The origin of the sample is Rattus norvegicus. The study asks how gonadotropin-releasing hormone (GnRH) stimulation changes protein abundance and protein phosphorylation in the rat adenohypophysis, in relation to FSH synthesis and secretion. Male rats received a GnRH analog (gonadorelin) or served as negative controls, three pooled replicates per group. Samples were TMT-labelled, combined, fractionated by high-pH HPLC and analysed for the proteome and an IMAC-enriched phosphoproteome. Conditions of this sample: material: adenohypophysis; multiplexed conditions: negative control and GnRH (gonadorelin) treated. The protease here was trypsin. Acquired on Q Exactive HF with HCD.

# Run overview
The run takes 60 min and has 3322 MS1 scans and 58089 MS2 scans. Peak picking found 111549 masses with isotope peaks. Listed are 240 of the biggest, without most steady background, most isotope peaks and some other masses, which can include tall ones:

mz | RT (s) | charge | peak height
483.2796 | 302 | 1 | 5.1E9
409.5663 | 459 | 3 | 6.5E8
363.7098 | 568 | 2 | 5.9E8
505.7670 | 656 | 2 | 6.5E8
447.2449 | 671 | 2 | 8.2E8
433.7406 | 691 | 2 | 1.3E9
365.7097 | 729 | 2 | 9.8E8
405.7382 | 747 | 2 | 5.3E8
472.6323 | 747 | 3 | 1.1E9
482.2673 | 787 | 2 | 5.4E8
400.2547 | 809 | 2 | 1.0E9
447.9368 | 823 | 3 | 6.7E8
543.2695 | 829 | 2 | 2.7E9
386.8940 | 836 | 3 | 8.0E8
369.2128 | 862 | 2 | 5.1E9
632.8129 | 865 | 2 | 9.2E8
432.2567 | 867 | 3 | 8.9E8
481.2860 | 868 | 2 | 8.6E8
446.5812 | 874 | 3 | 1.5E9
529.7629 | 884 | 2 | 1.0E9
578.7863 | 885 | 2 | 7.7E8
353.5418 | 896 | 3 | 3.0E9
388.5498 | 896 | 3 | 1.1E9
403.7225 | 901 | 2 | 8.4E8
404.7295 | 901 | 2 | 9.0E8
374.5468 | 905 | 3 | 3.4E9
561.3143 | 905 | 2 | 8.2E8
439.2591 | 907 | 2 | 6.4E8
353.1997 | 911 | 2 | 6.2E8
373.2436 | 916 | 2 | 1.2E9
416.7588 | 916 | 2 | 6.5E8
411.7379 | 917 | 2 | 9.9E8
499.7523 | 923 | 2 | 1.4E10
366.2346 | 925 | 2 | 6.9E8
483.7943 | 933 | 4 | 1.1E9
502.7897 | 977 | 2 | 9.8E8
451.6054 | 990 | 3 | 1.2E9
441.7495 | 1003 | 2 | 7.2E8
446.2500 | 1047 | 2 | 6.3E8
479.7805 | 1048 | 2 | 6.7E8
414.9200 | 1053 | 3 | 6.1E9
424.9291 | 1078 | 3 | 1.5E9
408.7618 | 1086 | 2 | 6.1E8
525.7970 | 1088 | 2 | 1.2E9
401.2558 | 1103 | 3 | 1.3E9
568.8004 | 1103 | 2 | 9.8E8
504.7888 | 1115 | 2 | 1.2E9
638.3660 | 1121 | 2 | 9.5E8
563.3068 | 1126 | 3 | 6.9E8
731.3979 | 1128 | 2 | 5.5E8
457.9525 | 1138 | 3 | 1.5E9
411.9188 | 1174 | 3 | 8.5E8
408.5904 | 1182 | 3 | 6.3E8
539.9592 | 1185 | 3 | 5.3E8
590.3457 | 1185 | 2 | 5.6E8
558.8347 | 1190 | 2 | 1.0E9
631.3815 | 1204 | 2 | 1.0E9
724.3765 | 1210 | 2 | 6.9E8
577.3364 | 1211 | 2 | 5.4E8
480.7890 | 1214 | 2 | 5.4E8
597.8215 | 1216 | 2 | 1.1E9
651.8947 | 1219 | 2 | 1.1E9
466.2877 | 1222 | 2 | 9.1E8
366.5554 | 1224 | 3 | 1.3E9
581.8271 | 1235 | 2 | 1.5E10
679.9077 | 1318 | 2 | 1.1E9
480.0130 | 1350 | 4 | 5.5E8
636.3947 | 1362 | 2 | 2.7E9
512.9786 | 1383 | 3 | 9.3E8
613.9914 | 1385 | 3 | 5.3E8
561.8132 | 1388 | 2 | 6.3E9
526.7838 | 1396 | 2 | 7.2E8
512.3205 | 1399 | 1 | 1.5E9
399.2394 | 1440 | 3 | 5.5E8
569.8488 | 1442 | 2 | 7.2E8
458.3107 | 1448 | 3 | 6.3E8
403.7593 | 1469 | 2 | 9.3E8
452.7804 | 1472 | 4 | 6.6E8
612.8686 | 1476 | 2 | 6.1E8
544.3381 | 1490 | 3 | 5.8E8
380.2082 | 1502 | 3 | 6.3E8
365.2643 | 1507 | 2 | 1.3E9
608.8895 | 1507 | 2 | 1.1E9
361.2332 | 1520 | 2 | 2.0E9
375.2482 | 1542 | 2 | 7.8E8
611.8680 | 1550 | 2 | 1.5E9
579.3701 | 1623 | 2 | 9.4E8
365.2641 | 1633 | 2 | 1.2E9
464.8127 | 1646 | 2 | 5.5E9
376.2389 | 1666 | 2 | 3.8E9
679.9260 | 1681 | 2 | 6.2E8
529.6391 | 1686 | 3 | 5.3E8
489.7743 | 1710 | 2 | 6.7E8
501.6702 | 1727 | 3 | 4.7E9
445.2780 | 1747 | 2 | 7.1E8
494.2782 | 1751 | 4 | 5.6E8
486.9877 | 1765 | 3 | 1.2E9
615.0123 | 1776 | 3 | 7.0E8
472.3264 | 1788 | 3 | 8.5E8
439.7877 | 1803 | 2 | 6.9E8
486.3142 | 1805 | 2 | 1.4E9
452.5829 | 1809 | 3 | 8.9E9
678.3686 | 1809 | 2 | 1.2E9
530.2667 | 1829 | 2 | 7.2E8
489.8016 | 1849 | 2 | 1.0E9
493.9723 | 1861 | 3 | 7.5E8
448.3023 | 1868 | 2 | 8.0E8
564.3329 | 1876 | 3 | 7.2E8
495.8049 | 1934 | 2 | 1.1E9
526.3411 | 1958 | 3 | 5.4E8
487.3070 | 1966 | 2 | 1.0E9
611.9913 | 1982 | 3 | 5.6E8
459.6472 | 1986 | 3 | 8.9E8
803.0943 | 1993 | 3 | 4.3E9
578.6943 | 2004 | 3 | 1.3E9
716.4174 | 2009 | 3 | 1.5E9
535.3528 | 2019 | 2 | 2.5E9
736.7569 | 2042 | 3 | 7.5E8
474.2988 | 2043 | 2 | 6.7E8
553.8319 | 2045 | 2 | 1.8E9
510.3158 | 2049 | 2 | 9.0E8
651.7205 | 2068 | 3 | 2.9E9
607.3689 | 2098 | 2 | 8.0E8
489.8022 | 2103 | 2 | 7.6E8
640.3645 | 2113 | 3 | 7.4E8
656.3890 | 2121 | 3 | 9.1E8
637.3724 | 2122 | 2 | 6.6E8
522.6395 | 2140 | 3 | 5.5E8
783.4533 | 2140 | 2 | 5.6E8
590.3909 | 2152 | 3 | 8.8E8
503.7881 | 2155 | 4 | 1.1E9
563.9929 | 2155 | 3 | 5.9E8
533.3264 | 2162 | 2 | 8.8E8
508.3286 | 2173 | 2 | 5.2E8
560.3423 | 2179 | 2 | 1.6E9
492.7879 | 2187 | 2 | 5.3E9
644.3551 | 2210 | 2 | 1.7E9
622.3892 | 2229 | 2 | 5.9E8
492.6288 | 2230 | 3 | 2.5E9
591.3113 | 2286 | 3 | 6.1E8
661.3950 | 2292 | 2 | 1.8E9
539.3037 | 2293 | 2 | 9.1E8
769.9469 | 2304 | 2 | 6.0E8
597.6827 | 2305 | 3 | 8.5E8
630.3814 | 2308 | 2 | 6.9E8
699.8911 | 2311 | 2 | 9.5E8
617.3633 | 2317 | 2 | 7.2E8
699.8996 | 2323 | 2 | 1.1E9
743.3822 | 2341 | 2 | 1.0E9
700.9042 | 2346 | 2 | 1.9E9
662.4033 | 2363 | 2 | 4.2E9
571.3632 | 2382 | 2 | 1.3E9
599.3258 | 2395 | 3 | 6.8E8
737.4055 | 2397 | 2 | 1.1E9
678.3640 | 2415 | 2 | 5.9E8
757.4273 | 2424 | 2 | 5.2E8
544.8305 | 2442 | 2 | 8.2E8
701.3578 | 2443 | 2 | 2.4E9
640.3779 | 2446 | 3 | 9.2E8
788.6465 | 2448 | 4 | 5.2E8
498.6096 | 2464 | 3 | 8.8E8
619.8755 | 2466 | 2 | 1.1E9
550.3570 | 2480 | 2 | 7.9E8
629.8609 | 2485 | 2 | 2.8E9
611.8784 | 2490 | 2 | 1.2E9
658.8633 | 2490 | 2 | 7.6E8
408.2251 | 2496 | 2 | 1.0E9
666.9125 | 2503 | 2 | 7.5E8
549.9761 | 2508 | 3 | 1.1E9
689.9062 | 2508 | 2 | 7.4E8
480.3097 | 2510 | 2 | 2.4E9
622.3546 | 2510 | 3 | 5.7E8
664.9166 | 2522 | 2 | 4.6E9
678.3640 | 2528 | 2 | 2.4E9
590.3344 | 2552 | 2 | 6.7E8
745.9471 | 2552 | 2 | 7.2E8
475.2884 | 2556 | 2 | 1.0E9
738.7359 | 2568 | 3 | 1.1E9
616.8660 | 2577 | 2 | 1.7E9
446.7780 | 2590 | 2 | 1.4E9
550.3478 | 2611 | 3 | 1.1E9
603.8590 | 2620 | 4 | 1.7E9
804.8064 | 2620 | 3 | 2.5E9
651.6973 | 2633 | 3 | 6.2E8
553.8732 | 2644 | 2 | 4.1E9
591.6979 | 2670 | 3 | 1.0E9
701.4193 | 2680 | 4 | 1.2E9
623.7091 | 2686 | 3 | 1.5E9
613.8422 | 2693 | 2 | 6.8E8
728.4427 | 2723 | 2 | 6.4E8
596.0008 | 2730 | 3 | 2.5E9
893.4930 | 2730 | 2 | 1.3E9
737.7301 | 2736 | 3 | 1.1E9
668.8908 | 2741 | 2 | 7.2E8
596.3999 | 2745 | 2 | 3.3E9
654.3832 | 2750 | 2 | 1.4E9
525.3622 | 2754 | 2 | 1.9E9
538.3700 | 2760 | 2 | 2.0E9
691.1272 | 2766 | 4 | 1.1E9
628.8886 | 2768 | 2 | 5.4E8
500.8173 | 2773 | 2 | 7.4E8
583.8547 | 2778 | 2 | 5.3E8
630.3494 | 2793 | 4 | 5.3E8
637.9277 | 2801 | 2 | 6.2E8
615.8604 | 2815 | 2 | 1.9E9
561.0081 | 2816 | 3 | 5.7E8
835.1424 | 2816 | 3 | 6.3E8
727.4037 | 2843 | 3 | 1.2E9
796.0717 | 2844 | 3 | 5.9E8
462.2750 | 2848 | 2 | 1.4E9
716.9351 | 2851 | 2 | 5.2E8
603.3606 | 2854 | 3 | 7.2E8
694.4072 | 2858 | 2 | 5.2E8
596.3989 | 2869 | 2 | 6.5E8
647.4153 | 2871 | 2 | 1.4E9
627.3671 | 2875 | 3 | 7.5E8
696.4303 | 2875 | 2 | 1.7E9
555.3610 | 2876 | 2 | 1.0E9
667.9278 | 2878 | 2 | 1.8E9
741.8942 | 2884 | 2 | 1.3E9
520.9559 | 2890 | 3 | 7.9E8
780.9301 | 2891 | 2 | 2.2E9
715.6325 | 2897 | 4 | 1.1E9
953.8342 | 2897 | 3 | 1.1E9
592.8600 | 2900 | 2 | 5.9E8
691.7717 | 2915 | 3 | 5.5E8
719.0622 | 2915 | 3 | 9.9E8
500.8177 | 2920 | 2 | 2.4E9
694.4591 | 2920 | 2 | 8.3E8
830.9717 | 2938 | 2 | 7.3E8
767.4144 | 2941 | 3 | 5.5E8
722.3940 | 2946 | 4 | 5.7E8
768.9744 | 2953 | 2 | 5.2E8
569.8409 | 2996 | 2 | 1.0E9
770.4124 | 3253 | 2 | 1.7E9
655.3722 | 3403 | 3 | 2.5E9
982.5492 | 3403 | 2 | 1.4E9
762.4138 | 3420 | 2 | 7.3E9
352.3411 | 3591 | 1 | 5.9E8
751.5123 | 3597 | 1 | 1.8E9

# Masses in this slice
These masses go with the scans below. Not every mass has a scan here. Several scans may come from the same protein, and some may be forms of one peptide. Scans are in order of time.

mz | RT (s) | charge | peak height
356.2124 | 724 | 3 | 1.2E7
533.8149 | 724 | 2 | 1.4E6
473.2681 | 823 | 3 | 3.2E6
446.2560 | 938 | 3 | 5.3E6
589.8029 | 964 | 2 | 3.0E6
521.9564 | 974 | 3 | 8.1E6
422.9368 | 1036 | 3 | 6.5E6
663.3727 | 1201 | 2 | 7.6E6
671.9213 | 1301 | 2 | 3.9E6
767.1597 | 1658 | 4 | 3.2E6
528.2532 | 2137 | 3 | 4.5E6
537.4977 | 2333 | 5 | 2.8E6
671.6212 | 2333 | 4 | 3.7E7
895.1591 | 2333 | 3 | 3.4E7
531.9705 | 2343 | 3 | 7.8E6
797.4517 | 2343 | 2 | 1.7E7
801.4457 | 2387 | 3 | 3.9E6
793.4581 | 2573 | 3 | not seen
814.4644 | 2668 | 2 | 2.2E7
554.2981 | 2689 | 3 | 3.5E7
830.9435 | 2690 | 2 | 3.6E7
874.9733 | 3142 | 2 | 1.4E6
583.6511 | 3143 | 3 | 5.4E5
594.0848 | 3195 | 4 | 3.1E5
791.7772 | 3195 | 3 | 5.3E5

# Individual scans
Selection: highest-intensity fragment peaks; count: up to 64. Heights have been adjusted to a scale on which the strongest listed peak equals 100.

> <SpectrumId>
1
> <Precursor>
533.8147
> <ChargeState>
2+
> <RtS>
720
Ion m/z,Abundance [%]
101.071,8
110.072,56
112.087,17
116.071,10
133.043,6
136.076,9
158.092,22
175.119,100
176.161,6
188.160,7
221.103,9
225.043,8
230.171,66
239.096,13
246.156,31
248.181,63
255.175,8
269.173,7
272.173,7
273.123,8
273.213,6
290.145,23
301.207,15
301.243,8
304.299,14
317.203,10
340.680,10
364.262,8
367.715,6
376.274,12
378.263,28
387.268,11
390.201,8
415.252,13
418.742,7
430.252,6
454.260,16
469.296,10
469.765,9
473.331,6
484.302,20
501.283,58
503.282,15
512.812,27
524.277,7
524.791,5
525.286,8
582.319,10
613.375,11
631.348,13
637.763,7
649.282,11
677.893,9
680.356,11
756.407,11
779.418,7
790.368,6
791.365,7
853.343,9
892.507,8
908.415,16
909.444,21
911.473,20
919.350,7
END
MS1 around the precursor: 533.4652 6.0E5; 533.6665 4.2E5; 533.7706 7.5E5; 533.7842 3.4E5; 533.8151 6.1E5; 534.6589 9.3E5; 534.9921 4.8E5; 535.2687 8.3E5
Candidates, best first:
  [TMT6plex]-SHPEVLR | 0.85
From: Tudor domain-containing protein 7 (Tdrd7, Q9R1R4)
Matched peaks:
  175.119 y1
  387.268 y3
  613.375 y5
  317.203 b1
  454.260 b2
  680.356 b4
  340.680 b4^2+
  779.418 b5
  892.507 b6
  158.092 y1-NH3
  110.072 imm. H
  112.087 imm. R-NH3
  230.171 tag ion

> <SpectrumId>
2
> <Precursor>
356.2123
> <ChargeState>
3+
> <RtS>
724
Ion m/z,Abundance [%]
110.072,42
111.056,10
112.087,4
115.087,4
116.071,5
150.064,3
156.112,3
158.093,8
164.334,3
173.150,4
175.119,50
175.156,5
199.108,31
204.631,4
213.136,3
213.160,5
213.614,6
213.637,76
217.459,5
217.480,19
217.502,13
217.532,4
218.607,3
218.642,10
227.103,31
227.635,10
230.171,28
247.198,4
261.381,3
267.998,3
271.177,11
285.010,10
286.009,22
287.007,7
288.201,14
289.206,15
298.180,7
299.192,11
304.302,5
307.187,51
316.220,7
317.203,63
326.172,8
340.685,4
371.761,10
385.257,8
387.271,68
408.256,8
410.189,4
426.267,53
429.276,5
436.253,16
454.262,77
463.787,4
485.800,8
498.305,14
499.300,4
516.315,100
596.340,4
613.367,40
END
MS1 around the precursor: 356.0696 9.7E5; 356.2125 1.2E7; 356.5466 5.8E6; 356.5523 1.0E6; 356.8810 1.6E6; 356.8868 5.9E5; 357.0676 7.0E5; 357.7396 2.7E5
The same neutral mass as scan 1, at another charge and at about the same time. Shared peaks include that scan's b1, b2, b4^2+, y1, y3 and y5.
Candidates, best first:
  [TMT6plex]-SHPEVLR | 0.99
From: Tudor domain-containing protein 7 (Tdrd7, Q9R1R4)
Matched peaks:
  175.119 y1
  288.201 y2
  387.271 y3
  516.315 y4
  613.367 y5
  307.187 y5^2+
  317.203 b1
  454.262 b2
  227.635 b2^2+
  340.685 b4^2+
  158.093 y1-NH3
  271.177 y2-NH3
  498.305 y4-H2O
  596.340 y5-NH3
  298.180 y5-H2O^2+
  436.253 b2-H2O
  289.206 a1
  426.267 a2
  199.108 PE-CO internal
  213.160 VL internal
  227.103 PE internal
  326.172 PEV internal
  110.072 imm. H
  112.087 imm. R-NH3
  230.171 tag ion

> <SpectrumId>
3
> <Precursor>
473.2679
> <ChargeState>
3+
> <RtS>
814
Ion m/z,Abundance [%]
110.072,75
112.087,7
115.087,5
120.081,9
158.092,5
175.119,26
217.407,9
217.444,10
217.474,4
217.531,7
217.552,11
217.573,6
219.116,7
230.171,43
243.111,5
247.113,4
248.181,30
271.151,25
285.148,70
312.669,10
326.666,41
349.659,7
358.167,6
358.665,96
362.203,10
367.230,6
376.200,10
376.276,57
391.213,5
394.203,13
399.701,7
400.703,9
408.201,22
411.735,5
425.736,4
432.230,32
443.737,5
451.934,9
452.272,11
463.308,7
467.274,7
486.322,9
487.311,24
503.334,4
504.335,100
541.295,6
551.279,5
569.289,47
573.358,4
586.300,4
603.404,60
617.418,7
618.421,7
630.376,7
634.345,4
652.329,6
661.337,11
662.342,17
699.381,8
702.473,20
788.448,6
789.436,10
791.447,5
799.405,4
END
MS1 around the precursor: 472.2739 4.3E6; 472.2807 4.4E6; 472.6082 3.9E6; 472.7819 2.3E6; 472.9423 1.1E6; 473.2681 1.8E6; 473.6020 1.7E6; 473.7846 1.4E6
Candidates, best first:
  [TMT6plex]-SDHM[Oxidation]VVQK[TMT6plex] | 0.99
From: AP-3 complex subunit beta (Ap3b2, A0ABK0LE23)
Matched peaks:
  376.276 y1
  504.335 y2
  603.404 y3
  702.473 y4
  432.230 b2
  569.289 b3
  285.148 b3^2+
  358.665 b4^2+
  408.201 b5^2+
  486.322 y2-H2O
  487.311 y2-NH3
  551.279 b3-H2O
  652.329 b4-CH4SO
  349.659 b4-H2O^2+
  541.295 a3
  451.934 parent-CH4SO^3+
  219.116 M[Oxidation]V-CO internal
  247.113 M[Oxidation]V internal
  110.072 imm. H
  230.171 tag ion
  452.272 parent-CH4SO^3+ M+1

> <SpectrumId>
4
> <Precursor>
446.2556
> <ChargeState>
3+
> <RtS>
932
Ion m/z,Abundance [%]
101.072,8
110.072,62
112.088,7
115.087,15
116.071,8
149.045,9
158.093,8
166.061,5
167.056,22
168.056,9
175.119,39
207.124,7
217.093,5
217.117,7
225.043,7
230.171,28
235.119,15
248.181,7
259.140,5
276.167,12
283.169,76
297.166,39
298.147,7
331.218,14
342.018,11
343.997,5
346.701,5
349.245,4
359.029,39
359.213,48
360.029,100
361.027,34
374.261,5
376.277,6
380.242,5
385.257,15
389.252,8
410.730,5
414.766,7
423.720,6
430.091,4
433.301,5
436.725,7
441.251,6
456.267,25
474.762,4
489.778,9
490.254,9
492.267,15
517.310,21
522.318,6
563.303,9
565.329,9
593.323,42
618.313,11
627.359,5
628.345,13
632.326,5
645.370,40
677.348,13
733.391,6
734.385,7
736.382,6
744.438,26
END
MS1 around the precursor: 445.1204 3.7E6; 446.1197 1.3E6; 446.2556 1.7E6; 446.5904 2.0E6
Candidates, best first:
  [TMT6plex]-EPHVQQITR | 0.99
From: Peroxynitrite isomerase THAP4 (Thap4, Q642B6)
Matched peaks:
  175.119 y1
  276.167 y2
  389.252 y3
  517.310 y4
  645.370 y5
  744.438 y6
  441.251 y7^2+
  489.778 y8^2+
  359.213 b1
  456.267 b2
  593.323 b3
  297.166 b3^2+
  346.701 b4^2+
  410.730 b5^2+
  474.762 b6^2+
  158.093 y1-NH3
  259.140 y2-NH3
  627.359 y5-H2O
  628.345 y5-NH3
  331.218 a1
  565.329 a3
  207.124 PH-CO internal
  235.119 PH internal
  101.072 imm. Q
  110.072 imm. H
  112.088 imm. R-NH3
  230.171 tag ion

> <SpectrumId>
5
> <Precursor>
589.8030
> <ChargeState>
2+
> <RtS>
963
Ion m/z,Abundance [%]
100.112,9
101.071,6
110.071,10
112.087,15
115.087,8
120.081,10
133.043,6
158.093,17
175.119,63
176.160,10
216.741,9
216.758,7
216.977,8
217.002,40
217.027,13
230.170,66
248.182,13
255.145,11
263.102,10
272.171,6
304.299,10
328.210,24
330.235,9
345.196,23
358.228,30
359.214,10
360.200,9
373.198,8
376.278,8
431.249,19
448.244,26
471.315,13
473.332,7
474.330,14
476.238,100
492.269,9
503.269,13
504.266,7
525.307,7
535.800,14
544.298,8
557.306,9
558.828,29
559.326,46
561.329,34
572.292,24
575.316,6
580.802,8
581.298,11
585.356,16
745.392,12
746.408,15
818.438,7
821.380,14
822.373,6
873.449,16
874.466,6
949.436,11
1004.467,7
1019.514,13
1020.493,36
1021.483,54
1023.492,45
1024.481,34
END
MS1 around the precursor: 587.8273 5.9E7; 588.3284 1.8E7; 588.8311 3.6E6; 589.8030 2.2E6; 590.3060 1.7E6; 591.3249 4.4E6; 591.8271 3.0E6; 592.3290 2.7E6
Candidates, best first:
  [TMT6plex]-QINC[Carbamidomethyl]QMR | 0.99
From: Tudor domain-containing protein 7 (Tdrd7, Q9R1R4)
Matched peaks:
  175.119 y1
  821.380 y6
  358.228 b1
  471.315 b2
  585.356 b3
  745.392 b4
  873.449 b5
  158.093 y1-NH3
  330.235 a1
  580.802 parent-H2O^2+
  581.298 parent-NH3^2+
  101.071 imm. Q
  112.087 imm. R-NH3
  133.043 imm. C(cam)
  230.170 tag ion

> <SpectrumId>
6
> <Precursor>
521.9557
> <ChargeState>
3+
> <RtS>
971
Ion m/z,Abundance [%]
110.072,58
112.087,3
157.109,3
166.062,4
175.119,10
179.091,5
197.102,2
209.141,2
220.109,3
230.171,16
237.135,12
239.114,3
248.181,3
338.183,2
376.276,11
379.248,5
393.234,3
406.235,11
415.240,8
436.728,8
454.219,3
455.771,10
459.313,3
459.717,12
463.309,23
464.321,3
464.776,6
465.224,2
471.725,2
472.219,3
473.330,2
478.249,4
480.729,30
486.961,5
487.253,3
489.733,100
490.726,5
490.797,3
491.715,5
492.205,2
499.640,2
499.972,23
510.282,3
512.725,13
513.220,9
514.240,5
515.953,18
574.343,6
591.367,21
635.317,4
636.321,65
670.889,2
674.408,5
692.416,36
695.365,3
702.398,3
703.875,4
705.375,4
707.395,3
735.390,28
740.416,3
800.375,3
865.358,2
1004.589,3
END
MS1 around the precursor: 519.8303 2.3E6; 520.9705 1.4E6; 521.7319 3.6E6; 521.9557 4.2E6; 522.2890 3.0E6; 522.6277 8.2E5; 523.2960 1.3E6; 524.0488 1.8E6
Candidates, best first:
  [TMT6plex]-YGADVHTQSK[TMT6plex] | 0.99
From: RCG27144 (Gabpb1, A6HPY8)
Matched peaks:
  376.276 y1
  463.309 y2
  591.367 y3
  692.416 y4
  415.240 y5^2+
  464.776 y6^2+
  393.234 b1
  636.321 b4
  735.390 b5
  436.728 b6^2+
  487.253 b7^2+
  574.343 y3-NH3
  674.408 y4-H2O
  406.235 y5-H2O^2+
  455.771 y6-H2O^2+
  478.249 b7-H2O^2+
  707.395 a5
  515.953 parent-H2O^3+
  209.141 VH-CO internal
  237.135 VH internal
  239.114 HT internal
  338.183 VHT internal
  110.072 imm. H
  230.171 tag ion

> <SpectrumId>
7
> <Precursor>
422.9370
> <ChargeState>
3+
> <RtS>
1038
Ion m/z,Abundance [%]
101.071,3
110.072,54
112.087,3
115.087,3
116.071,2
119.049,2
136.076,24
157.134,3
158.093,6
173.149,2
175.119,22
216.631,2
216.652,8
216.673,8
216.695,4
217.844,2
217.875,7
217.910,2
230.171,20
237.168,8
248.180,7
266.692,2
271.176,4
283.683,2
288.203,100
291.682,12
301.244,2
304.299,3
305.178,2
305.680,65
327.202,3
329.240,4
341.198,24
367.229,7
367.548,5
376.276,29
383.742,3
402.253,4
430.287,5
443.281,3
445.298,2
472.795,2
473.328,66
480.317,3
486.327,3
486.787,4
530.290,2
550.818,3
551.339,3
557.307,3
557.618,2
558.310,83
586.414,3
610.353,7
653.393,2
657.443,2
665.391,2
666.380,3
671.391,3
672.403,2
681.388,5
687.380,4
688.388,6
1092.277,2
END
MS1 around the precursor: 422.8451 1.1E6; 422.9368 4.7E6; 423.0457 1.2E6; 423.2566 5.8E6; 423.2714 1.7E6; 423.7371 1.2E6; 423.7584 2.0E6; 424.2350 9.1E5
Candidates, best first:
  [TMT6plex]-TAAHAIPK[TMT6plex] | 0.99
From: AP-3 complex subunit beta (Ap3b2, A0ABK0LE23)
Matched peaks:
  376.276 y1
  473.328 y2
  237.168 y2^2+
  586.414 y3
  402.253 b2
  610.353 b4
  305.680 b4^2+
  681.388 b5
  341.198 b5^2+
  445.298 a3
  653.393 a5
  110.072 imm. H
  230.171 tag ion

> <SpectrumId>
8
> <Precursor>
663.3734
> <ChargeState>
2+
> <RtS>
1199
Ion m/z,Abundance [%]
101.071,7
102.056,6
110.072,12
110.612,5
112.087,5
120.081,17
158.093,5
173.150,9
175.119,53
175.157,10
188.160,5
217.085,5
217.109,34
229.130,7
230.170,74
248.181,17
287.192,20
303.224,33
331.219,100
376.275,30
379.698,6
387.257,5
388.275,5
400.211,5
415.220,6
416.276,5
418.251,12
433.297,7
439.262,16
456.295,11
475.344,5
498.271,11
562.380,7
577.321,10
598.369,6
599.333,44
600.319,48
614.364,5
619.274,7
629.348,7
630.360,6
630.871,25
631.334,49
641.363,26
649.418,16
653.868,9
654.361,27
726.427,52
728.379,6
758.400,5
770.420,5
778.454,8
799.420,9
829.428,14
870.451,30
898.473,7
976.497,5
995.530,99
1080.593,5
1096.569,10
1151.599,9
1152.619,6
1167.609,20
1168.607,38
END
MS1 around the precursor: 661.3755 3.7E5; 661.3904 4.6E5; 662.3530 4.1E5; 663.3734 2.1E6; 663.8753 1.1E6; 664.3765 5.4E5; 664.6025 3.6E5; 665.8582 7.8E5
Candidates, best first:
  [TMT6plex]-TPGDQAAPLAR | 0.99
From: Peroxynitrite isomerase THAP4 (Thap4, Q642B6)
Matched peaks:
  175.119 y1
  456.295 y4
  598.369 y6
  726.427 y7
  898.473 y9
  995.530 y10
  498.271 y10^2+
  331.219 b1
  600.319 b4
  728.379 b5
  799.420 b6
  870.451 b7
  1080.593 b9
  158.093 y1-NH3
  229.130 y2-NH3
  439.262 y4-NH3
  303.224 a1
  101.071 imm. Q
  112.087 imm. R-NH3
  230.170 tag ion

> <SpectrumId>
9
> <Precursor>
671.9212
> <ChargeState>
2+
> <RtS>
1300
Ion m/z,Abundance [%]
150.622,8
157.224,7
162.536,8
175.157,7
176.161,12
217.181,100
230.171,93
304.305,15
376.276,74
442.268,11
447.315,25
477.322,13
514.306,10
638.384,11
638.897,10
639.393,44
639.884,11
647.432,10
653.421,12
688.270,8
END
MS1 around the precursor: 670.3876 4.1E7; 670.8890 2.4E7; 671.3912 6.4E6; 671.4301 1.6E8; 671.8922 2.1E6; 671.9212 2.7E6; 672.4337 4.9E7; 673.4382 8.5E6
Candidates, best first: none found

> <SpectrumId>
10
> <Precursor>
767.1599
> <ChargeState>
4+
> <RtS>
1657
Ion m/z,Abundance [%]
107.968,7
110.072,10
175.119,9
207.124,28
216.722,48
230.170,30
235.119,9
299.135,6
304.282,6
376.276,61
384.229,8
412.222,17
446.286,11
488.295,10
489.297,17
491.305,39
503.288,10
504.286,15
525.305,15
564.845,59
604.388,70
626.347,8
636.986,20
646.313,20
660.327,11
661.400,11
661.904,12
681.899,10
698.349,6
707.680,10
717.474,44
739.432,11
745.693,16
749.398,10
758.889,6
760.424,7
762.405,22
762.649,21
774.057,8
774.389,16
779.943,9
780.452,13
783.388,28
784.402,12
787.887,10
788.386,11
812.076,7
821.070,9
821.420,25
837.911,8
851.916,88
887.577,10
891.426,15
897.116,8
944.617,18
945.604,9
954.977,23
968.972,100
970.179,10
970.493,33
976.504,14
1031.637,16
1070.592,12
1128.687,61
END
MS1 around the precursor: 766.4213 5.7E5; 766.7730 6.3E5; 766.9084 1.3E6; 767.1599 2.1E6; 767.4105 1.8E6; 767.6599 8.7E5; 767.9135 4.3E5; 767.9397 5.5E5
Candidates, best first:
  [TMT6plex]-TSASGEEANSRPSAQPHPSGGLIIDK[TMT6plex] via the M+1 peak | 0.99
From: PDZ and LIM domain protein 1 (Pdlim1, P52944)
Matched peaks:
  376.276 y1
  491.305 y2
  604.388 y3
  717.474 y4
  887.577 y6
  1031.637 y8
  1128.687 y9
  564.845 y9^2+
  681.899 y11^2+
  891.426 b7
  660.327 b11^2+
  787.887 b14^2+
  851.916 b15^2+
  968.972 b17^2+
  646.313 b17^3+
  707.680 b19^3+
  745.693 b21^3+
  783.388 b22^3+
  897.116 b25^3+
  762.405 parent-H2O^4+
  762.649 parent-NH3^4+
  207.124 PH-CO internal
  235.119 PH internal
  299.135 PSGG internal
  412.222 PSGGL internal
  525.305 PSGGLI internal
  110.072 imm. H
  230.170 tag ion
  788.386 b14^2+ M+1

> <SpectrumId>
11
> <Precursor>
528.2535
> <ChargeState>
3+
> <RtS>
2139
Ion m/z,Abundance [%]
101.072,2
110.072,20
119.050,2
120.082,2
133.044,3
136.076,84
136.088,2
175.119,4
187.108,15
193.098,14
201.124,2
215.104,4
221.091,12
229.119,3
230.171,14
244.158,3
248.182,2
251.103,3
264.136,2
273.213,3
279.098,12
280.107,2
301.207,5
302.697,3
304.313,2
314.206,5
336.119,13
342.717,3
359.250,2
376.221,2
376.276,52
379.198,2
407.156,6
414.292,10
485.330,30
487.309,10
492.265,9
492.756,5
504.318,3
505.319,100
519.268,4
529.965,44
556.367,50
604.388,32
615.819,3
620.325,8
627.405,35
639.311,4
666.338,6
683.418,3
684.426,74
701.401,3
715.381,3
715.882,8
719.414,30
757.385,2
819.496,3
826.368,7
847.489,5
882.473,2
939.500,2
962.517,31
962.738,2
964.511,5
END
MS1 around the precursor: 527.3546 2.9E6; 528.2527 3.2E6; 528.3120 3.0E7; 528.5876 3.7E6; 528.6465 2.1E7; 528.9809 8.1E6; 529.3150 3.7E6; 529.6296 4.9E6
Candidates, best first:
  [TMT6plex]-FDQHC[Carbamidomethyl]FWTGR | 0.90
From: Palmitoyltransferase (Zdhhc13, Q2TGJ6)
Matched peaks:
  175.119 y1
  519.268 y4
  666.338 y5
  826.368 y6
  492.265 b2
  620.325 b3
  757.385 b4
  379.198 b4^2+
  101.072 imm. Q
  110.072 imm. H
  120.082 imm. F
  133.044 imm. C(cam)
  230.171 tag ion

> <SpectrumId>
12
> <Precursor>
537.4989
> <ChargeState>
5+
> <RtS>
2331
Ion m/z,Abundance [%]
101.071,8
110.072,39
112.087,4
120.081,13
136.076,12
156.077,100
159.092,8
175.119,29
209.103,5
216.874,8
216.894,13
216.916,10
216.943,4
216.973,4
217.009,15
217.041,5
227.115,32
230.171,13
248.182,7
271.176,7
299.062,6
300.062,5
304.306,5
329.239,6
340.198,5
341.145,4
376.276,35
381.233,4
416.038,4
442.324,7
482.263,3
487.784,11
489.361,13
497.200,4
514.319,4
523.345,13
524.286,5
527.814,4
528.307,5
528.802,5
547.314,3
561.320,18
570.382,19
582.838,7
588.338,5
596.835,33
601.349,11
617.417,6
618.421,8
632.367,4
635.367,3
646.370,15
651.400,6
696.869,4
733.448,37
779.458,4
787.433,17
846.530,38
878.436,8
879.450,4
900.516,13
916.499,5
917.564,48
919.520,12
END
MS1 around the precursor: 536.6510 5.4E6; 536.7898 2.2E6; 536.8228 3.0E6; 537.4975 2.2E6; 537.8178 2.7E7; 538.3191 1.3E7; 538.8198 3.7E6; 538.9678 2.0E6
Candidates, best first:
  [TMT6plex]-EK[TMT6plex]EEFAVPENSSVQQFK[TMT6plex] | 0.99
From: Ubiquilin-1 (Ubqln1, Q9JJP9)
Matched peaks:
  376.276 y1
  523.345 y2
  651.400 y3
  779.458 y4
  696.869 y10^2+
  487.784 b4^2+
  561.320 b5^2+
  596.835 b6^2+
  646.370 b7^2+
  101.071 imm. Q
  120.081 imm. F
  230.171 tag ion

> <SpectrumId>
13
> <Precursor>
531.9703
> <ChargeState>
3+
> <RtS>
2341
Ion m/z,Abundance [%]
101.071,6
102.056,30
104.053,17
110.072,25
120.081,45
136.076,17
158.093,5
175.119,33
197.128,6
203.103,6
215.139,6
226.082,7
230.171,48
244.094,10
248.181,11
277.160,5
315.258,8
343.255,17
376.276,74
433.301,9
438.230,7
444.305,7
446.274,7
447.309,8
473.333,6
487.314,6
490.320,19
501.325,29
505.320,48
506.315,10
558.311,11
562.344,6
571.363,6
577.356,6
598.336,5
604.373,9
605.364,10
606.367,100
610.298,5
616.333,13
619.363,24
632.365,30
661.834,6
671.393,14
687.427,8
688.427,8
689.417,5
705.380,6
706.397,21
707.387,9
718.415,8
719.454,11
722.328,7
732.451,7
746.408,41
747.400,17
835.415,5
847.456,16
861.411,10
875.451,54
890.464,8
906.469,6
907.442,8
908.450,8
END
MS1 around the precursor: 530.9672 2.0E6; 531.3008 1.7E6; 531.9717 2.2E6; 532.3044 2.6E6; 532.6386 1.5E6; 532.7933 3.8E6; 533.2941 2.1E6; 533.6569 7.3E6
Candidates, best first:
  [TMT6plex]-LTGMNEITEK[TMT6plex] | 0.99
From: AP-3 complex subunit beta (Ap3b2, A0ABK0LE23)
Matched peaks:
  376.276 y1
  505.320 y2
  606.367 y3
  719.454 y4
  343.255 b1
  444.305 b2
  501.325 b3
  632.365 b4
  746.408 b5
  875.451 b6
  315.258 a1
  473.333 a3
  604.373 a4
  718.415 a5
  847.456 a6
  197.128 IT-H2O internal
  215.139 IT internal
  226.082 NE-H2O internal
  244.094 NE internal
  102.056 imm. E
  104.053 imm. M
  230.171 tag ion

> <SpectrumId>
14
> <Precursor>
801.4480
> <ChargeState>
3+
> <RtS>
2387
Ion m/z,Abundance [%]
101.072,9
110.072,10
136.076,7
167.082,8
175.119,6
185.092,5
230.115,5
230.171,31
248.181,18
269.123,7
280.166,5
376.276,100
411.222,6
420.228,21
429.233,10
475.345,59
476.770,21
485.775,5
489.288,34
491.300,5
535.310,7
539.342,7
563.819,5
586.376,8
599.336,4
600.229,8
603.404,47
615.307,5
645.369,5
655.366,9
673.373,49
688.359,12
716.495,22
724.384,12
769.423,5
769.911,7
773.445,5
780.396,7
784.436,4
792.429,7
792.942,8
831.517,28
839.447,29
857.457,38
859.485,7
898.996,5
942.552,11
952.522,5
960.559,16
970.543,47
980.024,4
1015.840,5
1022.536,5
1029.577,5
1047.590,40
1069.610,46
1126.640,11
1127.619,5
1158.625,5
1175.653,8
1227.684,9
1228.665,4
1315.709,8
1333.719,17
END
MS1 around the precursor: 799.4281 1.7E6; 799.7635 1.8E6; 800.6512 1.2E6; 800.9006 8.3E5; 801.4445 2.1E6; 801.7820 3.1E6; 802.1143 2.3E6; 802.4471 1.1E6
Candidates, best first:
  [TMT6plex]-TSAPSPSLVGTQSEDLQVK[TMT6plex] | 0.99
From: mRNA export factor GLE1 (Gle1, Q4KLN4)
Matched peaks:
  376.276 y1
  475.345 y2
  603.404 y3
  716.495 y4
  831.517 y5
  960.559 y6
  1047.590 y7
  1175.653 y8
  1333.719 y10
  773.445 y12^2+
  489.288 b3
  673.373 b5
  857.457 b7
  970.543 b8
  1069.610 b9
  1126.640 b10
  1227.684 b11
  586.376 y3-NH3
  942.552 y6-H2O
  1029.577 y7-H2O
  1158.625 y8-NH3
  1315.709 y10-H2O
  655.366 b5-H2O
  839.447 b7-H2O
  167.082 PS-H2O internal
  185.092 PS internal
  230.115 TQ internal
  101.072 imm. Q
  230.171 tag ion

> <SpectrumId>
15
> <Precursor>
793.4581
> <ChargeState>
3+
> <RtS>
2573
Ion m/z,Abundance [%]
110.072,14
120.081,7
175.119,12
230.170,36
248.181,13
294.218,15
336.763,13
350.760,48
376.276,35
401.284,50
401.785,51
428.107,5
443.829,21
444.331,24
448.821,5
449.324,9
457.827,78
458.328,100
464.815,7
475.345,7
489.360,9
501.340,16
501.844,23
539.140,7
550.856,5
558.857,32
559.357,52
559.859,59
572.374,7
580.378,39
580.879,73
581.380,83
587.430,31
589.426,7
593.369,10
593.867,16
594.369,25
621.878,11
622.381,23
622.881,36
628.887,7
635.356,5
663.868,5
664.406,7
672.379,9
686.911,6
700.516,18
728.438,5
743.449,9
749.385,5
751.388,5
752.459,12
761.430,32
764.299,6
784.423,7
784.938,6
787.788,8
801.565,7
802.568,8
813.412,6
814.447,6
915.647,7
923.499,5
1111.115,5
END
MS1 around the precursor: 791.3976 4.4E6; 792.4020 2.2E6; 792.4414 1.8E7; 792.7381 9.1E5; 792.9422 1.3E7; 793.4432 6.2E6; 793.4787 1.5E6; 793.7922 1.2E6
Candidates, best first:
  [TMT6plex]-ILK[TMT6plex]DEAQAQGDFDIK[TMT6plex] | 0.80
  [TMT6plex]-IK[TMT6plex]LDEAQAQGDFDIK[TMT6plex] | 0.05
From: Tudor domain-containing protein 7 (Tdrd7, Q9R1R4), if the peptide is right
Matched peaks for the first candidate:
  376.276 y1
  489.360 y2
  923.499 y6
  464.815 b4^2+
  628.887 b7^2+
  664.406 b8^2+
  728.438 b9^2+
  814.447 b11^2+
  787.788 parent-NH3^3+
  120.081 imm. F
  230.170 tag ion

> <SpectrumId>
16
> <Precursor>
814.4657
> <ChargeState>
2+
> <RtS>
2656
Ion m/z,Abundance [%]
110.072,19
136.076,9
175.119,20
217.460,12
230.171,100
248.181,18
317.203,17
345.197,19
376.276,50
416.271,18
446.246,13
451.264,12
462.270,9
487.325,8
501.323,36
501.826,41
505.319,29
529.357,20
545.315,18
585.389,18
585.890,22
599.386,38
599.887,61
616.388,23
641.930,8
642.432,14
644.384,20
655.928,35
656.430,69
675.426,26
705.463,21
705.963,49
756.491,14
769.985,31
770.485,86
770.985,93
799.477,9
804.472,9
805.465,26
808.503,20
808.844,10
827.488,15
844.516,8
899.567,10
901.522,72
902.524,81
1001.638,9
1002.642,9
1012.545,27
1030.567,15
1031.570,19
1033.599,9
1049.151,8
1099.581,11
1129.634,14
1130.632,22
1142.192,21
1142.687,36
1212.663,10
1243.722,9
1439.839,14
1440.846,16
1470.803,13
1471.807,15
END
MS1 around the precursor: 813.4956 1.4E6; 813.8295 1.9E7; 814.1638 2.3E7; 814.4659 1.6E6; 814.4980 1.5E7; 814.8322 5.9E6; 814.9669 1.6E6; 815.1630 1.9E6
Candidates, best first:
  [TMT6plex]-SVLSPNPLELSSR | 0.90
From: Biotinidase (Btd, Q5FVF9)
Matched peaks:
  175.119 y1
  462.270 y4
  1012.545 y9
  1099.581 y10
  1212.663 y11
  317.203 b1
  416.271 b2
  529.357 b3
  616.388 b4
  827.488 b6
  805.465 parent-H2O^2+
  230.171 tag ion
Further peaks fit a co-eluting peptide: [TMT6plex]-DTVVK[TMT6plex]PVIVEPEGIEK[TMT6plex] (3+), giving y1 376.276, b2 446.246, y2 505.319, b3 545.315, b4 644.384, y4 675.426, y5 804.472, y6 901.522, b5 1001.638, y7 1030.567, y8 1129.634

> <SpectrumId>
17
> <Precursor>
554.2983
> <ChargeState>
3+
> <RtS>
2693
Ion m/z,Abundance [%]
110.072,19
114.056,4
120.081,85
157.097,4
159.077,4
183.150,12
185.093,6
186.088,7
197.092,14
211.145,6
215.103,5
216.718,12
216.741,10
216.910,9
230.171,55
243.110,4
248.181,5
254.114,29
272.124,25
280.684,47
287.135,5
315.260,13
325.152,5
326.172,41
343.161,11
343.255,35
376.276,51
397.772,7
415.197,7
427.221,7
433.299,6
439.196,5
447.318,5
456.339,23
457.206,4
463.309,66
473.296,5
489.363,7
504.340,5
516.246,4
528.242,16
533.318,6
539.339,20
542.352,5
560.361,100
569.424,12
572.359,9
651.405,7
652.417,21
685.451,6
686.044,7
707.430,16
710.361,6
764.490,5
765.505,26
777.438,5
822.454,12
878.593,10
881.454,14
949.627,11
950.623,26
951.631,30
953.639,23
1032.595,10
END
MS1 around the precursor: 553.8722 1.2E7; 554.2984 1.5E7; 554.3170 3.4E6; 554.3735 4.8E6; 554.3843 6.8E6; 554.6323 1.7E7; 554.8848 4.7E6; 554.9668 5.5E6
Candidates, best first:
  [Acetyl]-ATGANATPLDFPSK[TMT6plex] | 0.99
From: Splicing factor 1 (Sf1, A0A8I6G7I2)
Matched peaks:
  376.276 y1
  463.309 y2
  560.361 y3
  280.684 y3^2+
  707.430 y4
  822.454 y5
  1032.595 y7
  114.056 b1
  215.103 b2
  272.124 b3
  343.161 b4
  457.206 b5
  528.242 b6
  542.352 y3-H2O
  197.092 b2-H2O
  254.114 b3-H2O
  325.152 b4-H2O
  439.196 b5-H2O
  157.097 PS-CO internal
  159.077 TG internal
  183.150 PL-CO internal
  185.093 PS internal
  186.088 AN internal
  211.145 PL internal
  243.110 GAN internal
  287.135 NAT internal
  326.172 PLD internal
  427.221 TPLD internal
  120.081 imm. F
  230.171 tag ion

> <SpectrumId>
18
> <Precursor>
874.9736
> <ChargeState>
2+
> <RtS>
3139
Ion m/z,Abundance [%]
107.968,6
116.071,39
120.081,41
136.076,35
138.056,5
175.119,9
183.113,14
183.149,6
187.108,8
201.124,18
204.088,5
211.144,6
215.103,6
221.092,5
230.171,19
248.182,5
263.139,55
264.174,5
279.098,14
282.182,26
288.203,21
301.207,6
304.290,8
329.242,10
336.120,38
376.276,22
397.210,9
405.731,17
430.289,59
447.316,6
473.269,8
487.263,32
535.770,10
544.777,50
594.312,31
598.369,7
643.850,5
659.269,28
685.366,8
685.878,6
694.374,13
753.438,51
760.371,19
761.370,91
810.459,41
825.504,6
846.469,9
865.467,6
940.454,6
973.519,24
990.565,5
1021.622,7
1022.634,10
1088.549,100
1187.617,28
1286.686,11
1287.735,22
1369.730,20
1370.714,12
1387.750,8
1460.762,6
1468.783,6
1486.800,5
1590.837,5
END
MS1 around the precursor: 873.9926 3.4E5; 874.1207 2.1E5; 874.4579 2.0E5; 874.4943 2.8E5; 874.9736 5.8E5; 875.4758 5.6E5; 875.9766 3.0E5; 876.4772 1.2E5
Candidates, best first:
  [TMT6plex]-VTPPEGYDVVTVFP | 0.99
From: PDZ and LIM domain protein 1 (Pdlim1, P52944)
Matched peaks:
  116.071 y1
  263.139 y2
  329.242 b1
  430.289 b2
  753.438 b5
  810.459 b6
  973.519 b7
  1088.549 b8
  1187.617 b9
  1286.686 b10
  1387.750 b11
  1486.800 b12
  1369.730 b11-H2O
  1468.783 b12-H2O
  183.113 VT-H2O internal
  187.108 DV-CO internal
  201.124 VT internal
  215.103 DV internal
  221.092 GY internal
  279.098 YD internal
  336.120 GYD internal
  659.269 PPEGYD internal
  120.081 imm. F
  136.076 imm. Y
  230.171 tag ion

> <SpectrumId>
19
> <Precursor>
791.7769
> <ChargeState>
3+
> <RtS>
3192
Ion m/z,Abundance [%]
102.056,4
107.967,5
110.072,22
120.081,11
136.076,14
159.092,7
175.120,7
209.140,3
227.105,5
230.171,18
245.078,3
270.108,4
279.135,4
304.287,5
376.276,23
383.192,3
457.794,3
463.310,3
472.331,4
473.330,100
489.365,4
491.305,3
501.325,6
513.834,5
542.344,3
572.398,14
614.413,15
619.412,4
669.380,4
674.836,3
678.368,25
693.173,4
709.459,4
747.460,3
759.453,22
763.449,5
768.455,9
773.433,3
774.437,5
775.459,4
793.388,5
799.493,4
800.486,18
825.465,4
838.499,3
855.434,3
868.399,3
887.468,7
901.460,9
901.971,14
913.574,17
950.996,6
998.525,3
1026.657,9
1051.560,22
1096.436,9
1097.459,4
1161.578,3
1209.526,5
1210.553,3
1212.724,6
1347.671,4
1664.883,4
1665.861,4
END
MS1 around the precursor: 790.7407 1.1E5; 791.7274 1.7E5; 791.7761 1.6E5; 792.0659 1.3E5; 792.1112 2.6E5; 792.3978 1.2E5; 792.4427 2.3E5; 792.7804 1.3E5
Candidates, best first:
  [TMT6plex]-ASILWLIGEYC[Carbamidomethyl]EHVPK[TMT6plex] | 0.99
From: AP-3 complex subunit beta (Ap3b2, A0ABK0LE23)
Matched peaks:
  376.276 y1
  473.330 y2
  572.398 y3
  709.459 y4
  838.499 y5
  998.525 y6
  1161.578 y7
  1347.671 y9
  501.325 b3
  614.413 b4
  800.486 b5
  913.574 b6
  1026.657 b7
  1212.724 b9
  1664.883 b12
  901.460 b13^2+
  950.996 b14^2+
  102.056 imm. E
  110.072 imm. H
  136.076 imm. Y
  159.092 imm. W
  230.171 tag ion

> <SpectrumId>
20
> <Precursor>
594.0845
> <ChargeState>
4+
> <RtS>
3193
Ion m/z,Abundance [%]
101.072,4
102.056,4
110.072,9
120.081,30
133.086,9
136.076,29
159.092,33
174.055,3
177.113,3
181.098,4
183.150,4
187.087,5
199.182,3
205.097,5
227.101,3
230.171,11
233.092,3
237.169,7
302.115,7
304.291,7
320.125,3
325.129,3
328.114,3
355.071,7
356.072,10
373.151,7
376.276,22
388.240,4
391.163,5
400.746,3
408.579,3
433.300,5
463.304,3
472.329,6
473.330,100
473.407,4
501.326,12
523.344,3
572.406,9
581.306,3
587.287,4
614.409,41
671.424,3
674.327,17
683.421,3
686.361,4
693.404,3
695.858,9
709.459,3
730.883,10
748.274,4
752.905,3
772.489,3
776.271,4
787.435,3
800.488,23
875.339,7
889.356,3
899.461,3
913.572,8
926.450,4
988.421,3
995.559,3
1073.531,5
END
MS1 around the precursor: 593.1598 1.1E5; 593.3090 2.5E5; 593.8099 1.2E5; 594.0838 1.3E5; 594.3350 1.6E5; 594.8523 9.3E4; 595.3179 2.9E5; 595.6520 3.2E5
The same neutral mass as scan 19, in a different charge state and at about the same time. The peaks in common include scan 19's b3, b4, b5, b6, y1, y2, y3 and y4.
Candidates, best first:
  [TMT6plex]-ASILWLIGEYC[Carbamidomethyl]EHVPK[TMT6plex] | 0.99
From: AP-3 complex subunit beta (Ap3b2, A0ABK0LE23)
Matched peaks:
  376.276 y1
  473.330 y2
  237.169 y2^2+
  572.406 y3
  709.459 y4
  581.306 y7^2+
  674.327 y9^2+
  730.883 y10^2+
  388.240 b2
  501.326 b3
  614.409 b4
  800.488 b5
  913.572 b6
  772.489 a5
  102.056 imm. E
  110.072 imm. H
  136.076 imm. Y
  159.092 imm. W
  230.171 tag ion

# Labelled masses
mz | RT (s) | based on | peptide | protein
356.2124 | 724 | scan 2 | [TMT6plex]-SHPEVLR | Tdrd7
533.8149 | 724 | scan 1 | [TMT6plex]-SHPEVLR | Tdrd7
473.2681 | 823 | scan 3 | [TMT6plex]-SDHM[Oxidation]VVQK[TMT6plex] | Ap3b2
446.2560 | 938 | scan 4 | [TMT6plex]-EPHVQQITR | Thap4
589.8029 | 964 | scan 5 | [TMT6plex]-QINC[Carbamidomethyl]QMR | Tdrd7
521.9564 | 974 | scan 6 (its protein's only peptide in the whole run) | [TMT6plex]-YGADVHTQSK[TMT6plex] | Gabpb1 (rests on one peptide)
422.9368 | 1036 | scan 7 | [TMT6plex]-TAAHAIPK[TMT6plex] | Ap3b2
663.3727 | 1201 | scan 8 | [TMT6plex]-TPGDQAAPLAR | Thap4
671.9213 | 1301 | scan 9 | unknown | -
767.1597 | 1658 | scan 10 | [TMT6plex]-TSASGEEANSRPSAQPHPSGGLIIDK[TMT6plex] via the M+1 peak | Pdlim1
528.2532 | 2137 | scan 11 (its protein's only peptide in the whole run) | [TMT6plex]-FDQHC[Carbamidomethyl]FWTGR | Zdhhc13 (rests on one peptide)
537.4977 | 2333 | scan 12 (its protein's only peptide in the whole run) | [TMT6plex]-EK[TMT6plex]EEFAVPENSSVQQFK[TMT6plex] | Ubqln1 (rests on one peptide)
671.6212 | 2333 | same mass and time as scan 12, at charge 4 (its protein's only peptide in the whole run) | [TMT6plex]-EK[TMT6plex]EEFAVPENSSVQQFK[TMT6plex] | Ubqln1 (rests on one peptide)
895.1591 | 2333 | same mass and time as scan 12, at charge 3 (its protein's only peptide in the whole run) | [TMT6plex]-EK[TMT6plex]EEFAVPENSSVQQFK[TMT6plex] | Ubqln1 (rests on one peptide)
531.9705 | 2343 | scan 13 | [TMT6plex]-LTGMNEITEK[TMT6plex] | Ap3b2
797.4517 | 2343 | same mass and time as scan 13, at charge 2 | [TMT6plex]-LTGMNEITEK[TMT6plex] | Ap3b2
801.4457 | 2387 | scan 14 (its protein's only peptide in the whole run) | [TMT6plex]-TSAPSPSLVGTQSEDLQVK[TMT6plex] | Gle1 (rests on one peptide)
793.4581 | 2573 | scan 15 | [TMT6plex]-ILK[TMT6plex]DEAQAQGDFDIK[TMT6plex] (uncertain) | Tdrd7, if the peptide is right
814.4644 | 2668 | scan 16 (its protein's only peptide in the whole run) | [TMT6plex]-SVLSPNPLELSSR | Btd (rests on one peptide)
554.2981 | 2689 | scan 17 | [Acetyl]-ATGANATPLDFPSK[TMT6plex] | Sf1
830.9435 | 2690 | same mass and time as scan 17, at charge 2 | [Acetyl]-ATGANATPLDFPSK[TMT6plex] | Sf1
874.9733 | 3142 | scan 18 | [TMT6plex]-VTPPEGYDVVTVFP | Pdlim1
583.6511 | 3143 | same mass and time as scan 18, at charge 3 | [TMT6plex]-VTPPEGYDVVTVFP | Pdlim1
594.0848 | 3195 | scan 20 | [TMT6plex]-ASILWLIGEYC[Carbamidomethyl]EHVPK[TMT6plex] | Ap3b2
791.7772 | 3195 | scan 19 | [TMT6plex]-ASILWLIGEYC[Carbamidomethyl]EHVPK[TMT6plex] | Ap3b2

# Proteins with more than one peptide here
- Scans 1, 2 and 5: 2 peptides of Tudor domain-containing protein 7 (Tdrd7, Q9R1R4). These scans cover residues 100-106 and 895-901 of its 1113 residues. Scan 15 may belong here too.
- Scans 3, 7, 13, 19 and 20: 4 peptides of AP-3 complex subunit beta (Ap3b2, A0ABK0LE23). These scans cover residues 207-214, 545-560, 1032-1041 and 1050-1057 of its 1125 residues.
- Scans 4 and 8: 2 peptides of Peroxynitrite isomerase THAP4 (Thap4, Q642B6). These scans cover residues 169-179 and 525-533 of its 569 residues.
- Scans 10 and 18: 2 peptides of PDZ and LIM domain protein 1 (Pdlim1, P52944). These scans cover residues 165-190 and 313-326 of its 327 residues.